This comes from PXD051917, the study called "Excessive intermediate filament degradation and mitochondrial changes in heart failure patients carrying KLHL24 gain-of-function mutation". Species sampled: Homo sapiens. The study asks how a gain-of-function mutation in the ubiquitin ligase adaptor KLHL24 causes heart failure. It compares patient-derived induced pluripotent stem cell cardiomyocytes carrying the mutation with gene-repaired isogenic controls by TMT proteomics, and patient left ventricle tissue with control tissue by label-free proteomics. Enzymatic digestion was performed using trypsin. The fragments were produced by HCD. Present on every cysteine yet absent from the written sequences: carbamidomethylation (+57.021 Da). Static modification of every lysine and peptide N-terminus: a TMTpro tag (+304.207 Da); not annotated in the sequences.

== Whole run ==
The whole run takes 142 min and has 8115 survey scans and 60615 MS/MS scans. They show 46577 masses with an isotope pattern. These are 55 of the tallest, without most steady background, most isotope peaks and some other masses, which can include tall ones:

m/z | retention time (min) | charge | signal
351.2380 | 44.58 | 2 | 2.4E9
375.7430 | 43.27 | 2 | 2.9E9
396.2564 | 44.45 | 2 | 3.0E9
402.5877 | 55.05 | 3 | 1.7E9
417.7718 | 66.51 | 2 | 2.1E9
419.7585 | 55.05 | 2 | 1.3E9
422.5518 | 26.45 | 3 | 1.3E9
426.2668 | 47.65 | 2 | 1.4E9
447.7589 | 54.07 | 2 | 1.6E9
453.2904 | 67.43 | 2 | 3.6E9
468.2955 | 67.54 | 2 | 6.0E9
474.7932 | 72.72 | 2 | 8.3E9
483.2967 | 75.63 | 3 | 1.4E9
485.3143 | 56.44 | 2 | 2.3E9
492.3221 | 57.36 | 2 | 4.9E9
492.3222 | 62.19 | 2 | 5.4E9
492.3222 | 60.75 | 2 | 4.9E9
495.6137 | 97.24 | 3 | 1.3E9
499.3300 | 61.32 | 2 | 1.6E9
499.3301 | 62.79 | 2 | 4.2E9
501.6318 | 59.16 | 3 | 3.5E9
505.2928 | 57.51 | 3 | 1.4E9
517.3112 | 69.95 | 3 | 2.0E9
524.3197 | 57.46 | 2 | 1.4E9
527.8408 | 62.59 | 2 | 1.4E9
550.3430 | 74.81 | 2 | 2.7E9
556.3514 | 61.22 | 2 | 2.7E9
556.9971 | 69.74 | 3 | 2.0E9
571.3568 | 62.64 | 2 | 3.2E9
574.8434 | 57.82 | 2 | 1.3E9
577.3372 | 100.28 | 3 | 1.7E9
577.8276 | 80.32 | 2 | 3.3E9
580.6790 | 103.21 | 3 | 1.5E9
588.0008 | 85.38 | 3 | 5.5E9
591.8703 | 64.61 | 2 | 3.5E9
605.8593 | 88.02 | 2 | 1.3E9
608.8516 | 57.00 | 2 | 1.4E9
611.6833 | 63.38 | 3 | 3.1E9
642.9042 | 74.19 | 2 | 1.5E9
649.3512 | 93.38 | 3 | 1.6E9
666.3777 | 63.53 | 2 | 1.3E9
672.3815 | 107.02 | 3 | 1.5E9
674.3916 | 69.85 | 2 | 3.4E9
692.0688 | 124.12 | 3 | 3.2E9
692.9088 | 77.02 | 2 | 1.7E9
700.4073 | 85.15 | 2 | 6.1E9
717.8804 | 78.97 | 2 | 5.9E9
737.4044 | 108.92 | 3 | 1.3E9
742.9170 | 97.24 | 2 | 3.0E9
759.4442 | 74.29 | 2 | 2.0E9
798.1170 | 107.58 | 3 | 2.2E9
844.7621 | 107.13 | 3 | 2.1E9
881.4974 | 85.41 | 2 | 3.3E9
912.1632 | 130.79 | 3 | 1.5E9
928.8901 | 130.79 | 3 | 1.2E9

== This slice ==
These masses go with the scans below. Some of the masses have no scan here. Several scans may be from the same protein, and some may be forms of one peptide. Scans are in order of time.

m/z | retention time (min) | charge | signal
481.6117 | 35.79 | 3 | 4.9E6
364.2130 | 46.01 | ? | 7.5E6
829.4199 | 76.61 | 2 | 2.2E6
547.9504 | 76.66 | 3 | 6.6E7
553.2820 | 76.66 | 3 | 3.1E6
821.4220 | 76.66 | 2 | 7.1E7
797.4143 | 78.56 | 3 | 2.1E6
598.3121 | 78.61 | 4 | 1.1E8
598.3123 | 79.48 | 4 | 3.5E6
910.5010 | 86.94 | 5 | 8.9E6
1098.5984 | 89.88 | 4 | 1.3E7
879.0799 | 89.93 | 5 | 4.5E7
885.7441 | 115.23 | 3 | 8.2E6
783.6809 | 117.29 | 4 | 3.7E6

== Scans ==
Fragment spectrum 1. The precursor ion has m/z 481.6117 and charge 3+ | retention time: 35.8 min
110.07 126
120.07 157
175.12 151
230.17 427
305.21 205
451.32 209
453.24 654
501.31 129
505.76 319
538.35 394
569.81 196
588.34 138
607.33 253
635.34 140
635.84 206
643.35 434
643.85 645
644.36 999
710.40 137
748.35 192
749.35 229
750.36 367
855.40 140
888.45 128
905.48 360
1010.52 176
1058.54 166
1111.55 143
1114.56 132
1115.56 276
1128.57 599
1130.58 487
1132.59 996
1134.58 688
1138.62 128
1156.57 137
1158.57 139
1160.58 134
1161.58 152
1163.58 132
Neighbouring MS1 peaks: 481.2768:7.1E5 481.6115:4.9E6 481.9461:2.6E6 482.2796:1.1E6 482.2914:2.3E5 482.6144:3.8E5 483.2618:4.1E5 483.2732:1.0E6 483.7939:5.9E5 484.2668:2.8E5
Matches:
1. RGSQGDSK 0.90
Assignments:
* 305.21 = tag ion
* 451.32 = y1
* 453.24 = b6++
* 501.31 = b2-NH3
* 538.35 = y2
* 588.34 = b3-NH3
* 710.40 = y4
* 888.45 = b6-NH3
* 905.48 = b6

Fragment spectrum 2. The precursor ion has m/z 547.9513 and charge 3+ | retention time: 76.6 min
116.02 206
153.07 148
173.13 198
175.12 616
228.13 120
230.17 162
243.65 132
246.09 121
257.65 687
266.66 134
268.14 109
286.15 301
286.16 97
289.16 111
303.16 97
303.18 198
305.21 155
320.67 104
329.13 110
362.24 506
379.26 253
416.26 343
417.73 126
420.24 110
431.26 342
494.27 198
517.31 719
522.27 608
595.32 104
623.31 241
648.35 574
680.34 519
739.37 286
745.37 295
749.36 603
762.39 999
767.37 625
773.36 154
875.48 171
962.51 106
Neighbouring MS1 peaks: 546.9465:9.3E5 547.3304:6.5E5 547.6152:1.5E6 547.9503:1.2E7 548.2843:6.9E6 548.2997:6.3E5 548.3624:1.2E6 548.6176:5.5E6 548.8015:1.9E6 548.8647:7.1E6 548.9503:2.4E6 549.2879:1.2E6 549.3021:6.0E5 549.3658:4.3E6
Matches:
1. GCTGSLNMTLQR 0.99
Assignments:
* 175.12 = y1
* 228.13 = internal LN
* 246.09 = internal NM
* 286.15 = y2-NH3
* 303.18 = y2
* 305.21 = tag ion
* 362.24 = b1
* 416.26 = y3
* 494.27 = a2
* 517.31 = y4
* 522.27 = b2
* 595.32 = a3
* 623.31 = b3
* 648.35 = y5
* 680.34 = b4
* 739.37 = a5
* 745.37 = y6-NH3
* 749.36 = b5-H2O
* 762.39 = y6
* 767.37 = b5
* 875.48 = y7
* 962.51 = y8

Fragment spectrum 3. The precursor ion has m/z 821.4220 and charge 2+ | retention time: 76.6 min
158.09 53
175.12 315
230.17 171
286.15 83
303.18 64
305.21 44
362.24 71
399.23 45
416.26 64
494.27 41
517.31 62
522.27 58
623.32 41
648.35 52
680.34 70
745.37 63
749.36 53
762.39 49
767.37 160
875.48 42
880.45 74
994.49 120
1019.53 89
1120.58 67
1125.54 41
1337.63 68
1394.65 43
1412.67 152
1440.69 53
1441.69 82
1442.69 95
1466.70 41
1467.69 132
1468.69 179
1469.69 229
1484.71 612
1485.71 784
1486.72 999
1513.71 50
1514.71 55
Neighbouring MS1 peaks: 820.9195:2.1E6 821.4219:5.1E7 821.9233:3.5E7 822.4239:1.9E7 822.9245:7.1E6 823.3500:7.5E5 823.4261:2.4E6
The same neutral mass as scan 2, in a different charge state and at about the same time. Shared peaks include that scan's b5, y1, y2, y3, y4, y5, y6 and y7.
Matches:
1. GCTGSLNMTLQR 0.99
Assignments:
* 158.09 = y1-NH3
* 175.12 = y1
* 286.15 = y2-NH3
* 303.18 = y2
* 305.21 = tag ion
* 362.24 = b1
* 399.23 = y3-NH3
* 416.26 = y3
* 494.27 = a2
* 517.31 = y4
* 522.27 = b2
* 623.32 = b3
* 648.35 = y5
* 680.34 = b4
* 745.37 = y6-NH3
* 749.36 = b5-H2O
* 762.39 = y6
* 767.37 = b5
* 875.48 = y7
* 880.45 = b6
* 994.49 = b7
* 1019.53 = y9
* 1120.58 = y10
* 1125.54 = b8

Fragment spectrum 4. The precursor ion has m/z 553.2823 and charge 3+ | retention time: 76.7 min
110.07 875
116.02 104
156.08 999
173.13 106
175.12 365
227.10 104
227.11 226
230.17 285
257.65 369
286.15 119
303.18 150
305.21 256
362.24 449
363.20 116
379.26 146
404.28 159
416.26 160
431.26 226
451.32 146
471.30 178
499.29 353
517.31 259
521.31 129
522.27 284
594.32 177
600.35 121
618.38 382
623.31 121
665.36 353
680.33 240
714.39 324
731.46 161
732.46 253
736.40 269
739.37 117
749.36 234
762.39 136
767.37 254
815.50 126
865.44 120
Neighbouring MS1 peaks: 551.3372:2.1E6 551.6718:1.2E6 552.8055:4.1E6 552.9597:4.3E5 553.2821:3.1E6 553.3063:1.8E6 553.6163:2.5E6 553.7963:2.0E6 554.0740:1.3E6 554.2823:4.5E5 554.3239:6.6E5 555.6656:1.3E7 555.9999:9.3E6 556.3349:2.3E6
Against scan 2, the neutral mass is about 15.99 Da heavier. Recurring here: scan 2's b2, b3, b4, b5, y1, y2, y3 and y4.
Matches:
1. GCTGSLNM(ox)TLQR 0.99
Assignments:
* 175.12 = y1
* 286.15 = y2-NH3
* 303.18 = y2
* 305.21 = tag ion
* 362.24 = b1
* 416.26 = y3
* 499.29 = y4-H2O
* 517.31 = y4
* 522.27 = b2
* 600.35 = y5-CH4SO
* 623.31 = b3
* 680.33 = b4
* 714.39 = y6-CH4SO
* 739.37 = a5
* 749.36 = b5-H2O
* 767.37 = b5

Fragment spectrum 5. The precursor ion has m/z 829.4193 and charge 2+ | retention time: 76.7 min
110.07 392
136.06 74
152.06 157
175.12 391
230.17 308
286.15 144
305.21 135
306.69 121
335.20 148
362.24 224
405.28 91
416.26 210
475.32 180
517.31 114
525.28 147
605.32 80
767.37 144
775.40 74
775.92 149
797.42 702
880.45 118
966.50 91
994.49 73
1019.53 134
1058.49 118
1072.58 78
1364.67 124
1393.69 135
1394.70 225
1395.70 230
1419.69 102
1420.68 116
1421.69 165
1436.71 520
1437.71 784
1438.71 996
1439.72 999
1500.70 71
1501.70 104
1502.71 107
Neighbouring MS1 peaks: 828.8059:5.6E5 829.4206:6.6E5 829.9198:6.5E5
The same neutral mass as scan 4, in a different charge state and at about the same time. The peaks in common include scan 4's b1, b5, y1, y3 and y4.
Matches:
1. GCTGSLNM(ox)TLQR 0.99
Assignments:
* 175.12 = y1
* 286.15 = y2-NH3
* 305.21 = tag ion
* 362.24 = b1
* 416.26 = y3
* 517.31 = y4
* 767.37 = b5
* 797.42 = p-CH4SO++
* 880.45 = b6
* 966.50 = a7
* 994.49 = b7
* 1072.58 = y10-CH4SO

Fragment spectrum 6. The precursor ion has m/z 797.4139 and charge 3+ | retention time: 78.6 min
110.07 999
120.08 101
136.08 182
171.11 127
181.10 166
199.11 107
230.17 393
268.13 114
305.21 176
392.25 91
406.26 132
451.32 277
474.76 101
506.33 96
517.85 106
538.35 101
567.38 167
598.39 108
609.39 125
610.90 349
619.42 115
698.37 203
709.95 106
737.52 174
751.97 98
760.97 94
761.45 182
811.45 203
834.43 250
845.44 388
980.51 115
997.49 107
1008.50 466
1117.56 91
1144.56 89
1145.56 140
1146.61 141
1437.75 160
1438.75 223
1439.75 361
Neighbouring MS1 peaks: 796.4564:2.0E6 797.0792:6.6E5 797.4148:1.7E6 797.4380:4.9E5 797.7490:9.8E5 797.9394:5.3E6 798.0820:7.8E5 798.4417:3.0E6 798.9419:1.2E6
Matches:
1. YTEFYHVPTHSDASK 0.98
Assignments:
* 110.07 = Imm-H
* 120.08 = Imm-F
* 136.08 = Imm-Y
* 171.11 = internal PT-CO
* 181.10 = internal PT-H2O
* 199.11 = internal PT
* 305.21 = tag ion
* 451.32 = y1
* 474.76 = y6++
* 538.35 = y2
* 609.39 = y3
* 698.37 = b3
* 811.45 = y5
* 845.44 = b4
* 980.51 = a5
* 1008.50 = b5
* 1117.56 = a6
* 1145.56 = b6
* 1146.61 = y8
Likely interfering peptide: TQANDYFK (2+, m/z 797.94): y2 598.39, y3 761.45, b5 834.43, b6 997.49, b7 1144.56

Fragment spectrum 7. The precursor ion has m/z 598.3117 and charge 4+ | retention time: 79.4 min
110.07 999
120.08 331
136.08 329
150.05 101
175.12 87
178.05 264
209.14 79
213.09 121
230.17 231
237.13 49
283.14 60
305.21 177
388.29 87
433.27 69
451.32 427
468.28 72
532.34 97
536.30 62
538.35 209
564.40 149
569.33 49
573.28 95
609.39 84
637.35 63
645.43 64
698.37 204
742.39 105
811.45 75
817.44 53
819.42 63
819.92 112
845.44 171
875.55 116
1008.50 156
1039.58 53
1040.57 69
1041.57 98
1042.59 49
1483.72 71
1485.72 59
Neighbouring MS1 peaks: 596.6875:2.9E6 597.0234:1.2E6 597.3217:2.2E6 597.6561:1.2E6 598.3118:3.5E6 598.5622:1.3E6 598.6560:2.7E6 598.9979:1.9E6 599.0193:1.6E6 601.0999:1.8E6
The same neutral mass as scan 6, in a different charge state. Recurring here: that scan's b3, b4, b5, y1, y2, y3 and y5.
Matches:
1. YTEFYHVPTHSDASK 0.99
Assignments:
* 110.07 = Imm-H
* 120.08 = Imm-F
* 136.08 = Imm-Y
* 209.14 = internal HV-CO
* 237.13 = internal HV
* 305.21 = tag ion
* 451.32 = y1
* 468.28 = b1
* 538.35 = y2
* 569.33 = b2
* 573.28 = b6++
* 609.39 = y3
* 698.37 = b3
* 811.45 = y5
* 817.44 = a4
* 845.44 = b4
* 1008.50 = b5

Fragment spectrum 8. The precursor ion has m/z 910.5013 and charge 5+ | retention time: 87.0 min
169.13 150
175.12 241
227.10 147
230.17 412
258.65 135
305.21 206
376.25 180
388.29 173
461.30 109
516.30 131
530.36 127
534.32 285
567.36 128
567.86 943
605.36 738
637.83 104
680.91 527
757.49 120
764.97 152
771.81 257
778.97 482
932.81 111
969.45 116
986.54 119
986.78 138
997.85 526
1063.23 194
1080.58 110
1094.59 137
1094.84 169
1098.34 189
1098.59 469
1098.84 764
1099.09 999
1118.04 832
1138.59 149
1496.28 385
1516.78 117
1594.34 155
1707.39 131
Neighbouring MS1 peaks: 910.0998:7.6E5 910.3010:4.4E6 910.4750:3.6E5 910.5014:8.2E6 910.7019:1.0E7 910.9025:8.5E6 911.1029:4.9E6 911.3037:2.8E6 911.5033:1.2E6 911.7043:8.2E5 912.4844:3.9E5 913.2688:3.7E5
Matches:
1. ASAAPKPEPVPVQKPTVTSVCSETSQELAEGQRR with an M+1 precursor 0.90
Assignments:
* 175.12 = y1
* 227.10 = internal PE
* 258.65 = y4++
* 305.21 = tag ion
* 376.25 = b1
* 516.30 = y4
* 530.36 = internal PK
* 534.32 = b3
* 567.86 = b6++
* 605.36 = b4
* 637.83 = y11++
* 680.91 = b8++
* 757.49 = internal PVQK
* 771.81 = b14+++
* 778.97 = b10++
* 969.45 = y17++
* 997.85 = y24+++
* 1063.23 = y26+++
* 1118.04 = y20++
* 1138.59 = y28+++
* 1496.28 = y24++
* 1594.34 = y26++
* 1707.39 = y28++

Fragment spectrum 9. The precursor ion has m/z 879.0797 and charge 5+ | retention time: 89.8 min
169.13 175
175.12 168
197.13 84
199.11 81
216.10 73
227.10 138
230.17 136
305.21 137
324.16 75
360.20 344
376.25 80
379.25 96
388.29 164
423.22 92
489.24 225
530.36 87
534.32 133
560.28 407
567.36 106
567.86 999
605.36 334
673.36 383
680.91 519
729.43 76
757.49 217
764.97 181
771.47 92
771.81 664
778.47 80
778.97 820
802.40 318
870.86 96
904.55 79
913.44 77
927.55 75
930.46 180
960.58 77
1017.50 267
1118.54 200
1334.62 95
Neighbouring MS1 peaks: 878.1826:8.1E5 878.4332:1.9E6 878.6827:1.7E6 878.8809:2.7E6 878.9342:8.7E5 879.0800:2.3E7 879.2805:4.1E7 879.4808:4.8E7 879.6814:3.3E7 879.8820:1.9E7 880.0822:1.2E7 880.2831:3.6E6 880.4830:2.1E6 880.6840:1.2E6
Matches:
1. ASAAPKPEPVPVQKPTVTSVCSETSQELAEGQR 0.99
Assignments:
* 169.13 = internal PV-CO
* 175.12 = y1
* 197.13 = internal PV
* 199.11 = internal PT
* 216.10 = internal SQ
* 227.10 = internal PE
* 305.21 = tag ion
* 324.16 = internal PEP
* 360.20 = y3
* 376.25 = b1
* 423.22 = internal PEPV
* 489.24 = y4
* 530.36 = internal PK
* 534.32 = b3
* 560.28 = y5
* 567.86 = b6++
* 605.36 = b4
* 673.36 = y6
* 680.91 = b8++
* 729.43 = b9++
* 757.49 = internal PVQK
* 771.81 = b14+++
* 778.97 = b10++
* 802.40 = y7
* 870.86 = b17+++
* 904.55 = b18+++
* 913.44 = y8-NH3
* 930.46 = y8
* 1017.50 = y9
* 1118.54 = y10
* 1334.62 = y12

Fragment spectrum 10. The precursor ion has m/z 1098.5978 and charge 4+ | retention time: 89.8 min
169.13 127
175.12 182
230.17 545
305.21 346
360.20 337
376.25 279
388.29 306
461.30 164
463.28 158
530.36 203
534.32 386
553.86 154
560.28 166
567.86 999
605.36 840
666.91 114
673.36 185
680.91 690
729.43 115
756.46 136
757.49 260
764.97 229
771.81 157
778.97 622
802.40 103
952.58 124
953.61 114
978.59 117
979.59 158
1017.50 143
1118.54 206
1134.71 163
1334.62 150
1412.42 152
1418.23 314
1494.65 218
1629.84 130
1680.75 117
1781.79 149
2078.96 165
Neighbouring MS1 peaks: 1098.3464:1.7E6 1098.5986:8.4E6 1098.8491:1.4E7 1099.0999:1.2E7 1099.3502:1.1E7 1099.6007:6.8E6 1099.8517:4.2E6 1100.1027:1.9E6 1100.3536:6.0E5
The same neutral mass as scan 9, in a different charge state and at about the same time. Shared peaks include that scan's y1, y3, y5, y6, y7, y9, y10 and y12.
Matches:
1. ASAAPKPEPVPVQKPTVTSVCSETSQELAEGQR 0.99
Assignments:
* 175.12 = y1
* 305.21 = tag ion
* 360.20 = y3
* 376.25 = b1
* 463.28 = b2
* 530.36 = internal PK
* 534.32 = b3
* 560.28 = y5
* 567.86 = b6++
* 605.36 = b4
* 673.36 = y6
* 680.91 = b8++
* 729.43 = b9++
* 756.46 = internal PKPE
* 757.49 = internal PVQK
* 771.81 = b14+++
* 778.97 = b10++
* 802.40 = y7
* 952.58 = internal PKPEPV
* 953.61 = internal PVPVQK
* 1017.50 = y9
* 1118.54 = y10
* 1134.71 = b6
* 1334.62 = y12
* 1418.23 = y23++
* 1494.65 = y13
* 1680.75 = y15
* 1781.79 = y16
* 2078.96 = y19

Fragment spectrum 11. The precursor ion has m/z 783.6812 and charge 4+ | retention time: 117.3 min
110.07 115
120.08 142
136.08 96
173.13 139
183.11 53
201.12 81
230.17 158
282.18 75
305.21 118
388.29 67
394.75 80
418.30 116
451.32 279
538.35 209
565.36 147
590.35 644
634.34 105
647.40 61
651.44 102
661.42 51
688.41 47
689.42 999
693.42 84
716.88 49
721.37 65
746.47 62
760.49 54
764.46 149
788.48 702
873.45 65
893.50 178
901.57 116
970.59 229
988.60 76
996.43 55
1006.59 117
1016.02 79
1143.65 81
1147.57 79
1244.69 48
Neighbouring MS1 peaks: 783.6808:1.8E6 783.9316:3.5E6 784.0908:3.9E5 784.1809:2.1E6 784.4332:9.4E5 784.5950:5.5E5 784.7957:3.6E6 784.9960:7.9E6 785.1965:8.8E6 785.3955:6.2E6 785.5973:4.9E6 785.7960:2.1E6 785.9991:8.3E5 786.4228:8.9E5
Matches:
1. IGDVVLSIDGINAQGMTHLEAQNK 0.99
Assignments:
* 110.07 = Imm-H
* 173.13 = internal LS-CO
* 183.11 = internal LS-H2O
* 201.12 = internal LS
* 305.21 = tag ion
* 418.30 = b1
* 451.32 = y1
* 565.36 = y2
* 590.35 = b3
* 661.42 = a4
* 689.42 = b4
* 693.42 = y3
* 716.88 = y10++
* 760.49 = a5
* 764.46 = y4
* 788.48 = b5
* 873.45 = y13++
* 893.50 = y5
* 901.57 = b6
* 970.59 = b7-H2O
* 988.60 = b7
* 1006.59 = y6
* 1016.02 = y16++
* 1143.65 = y7
* 1244.69 = y8

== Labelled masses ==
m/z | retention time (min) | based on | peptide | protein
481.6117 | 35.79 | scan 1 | RGSQGDSK | PDLIM5 (or a close relative)
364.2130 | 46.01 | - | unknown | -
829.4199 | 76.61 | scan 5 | GCTGSLNM(ox)TLQR | PDLIM5 (or a close relative)
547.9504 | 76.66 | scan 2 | GCTGSLNMTLQR | PDLIM5 (or a close relative)
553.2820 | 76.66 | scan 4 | GCTGSLNM(ox)TLQR | PDLIM5 (or a close relative)
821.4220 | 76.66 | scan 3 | GCTGSLNMTLQR | PDLIM5 (or a close relative)
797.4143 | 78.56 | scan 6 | YTEFYHVPTHSDASK | PDLIM5 (or a close relative)
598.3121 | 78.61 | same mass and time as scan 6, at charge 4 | YTEFYHVPTHSDASK | PDLIM5 (or a close relative)
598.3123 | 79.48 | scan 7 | YTEFYHVPTHSDASK | PDLIM5 (or a close relative)
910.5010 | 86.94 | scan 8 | ASAAPKPEPVPVQKPTVTSVCSETSQELAEGQRR with an M+1 precursor | PDLIM5 (or a close relative)
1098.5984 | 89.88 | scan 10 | ASAAPKPEPVPVQKPTVTSVCSETSQELAEGQR | PDLIM5 (or a close relative)
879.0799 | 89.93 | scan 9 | ASAAPKPEPVPVQKPTVTSVCSETSQELAEGQR | PDLIM5 (or a close relative)
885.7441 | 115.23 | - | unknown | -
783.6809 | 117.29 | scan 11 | IGDVVLSIDGINAQGMTHLEAQNK | PDLIM5 (or a close relative)

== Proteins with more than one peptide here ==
- Scans 1, 2, 3, 4, 5, 6, 7, 8, 9, 10 and 11: 6 peptides of Isoform 6 of PDZ and LIM domain protein 5 (PDLIM5, Q96HC4-6). These scans cover residues 46-69, 72-124 and 144-158 of its 625 residues. Each could also come from a close relative.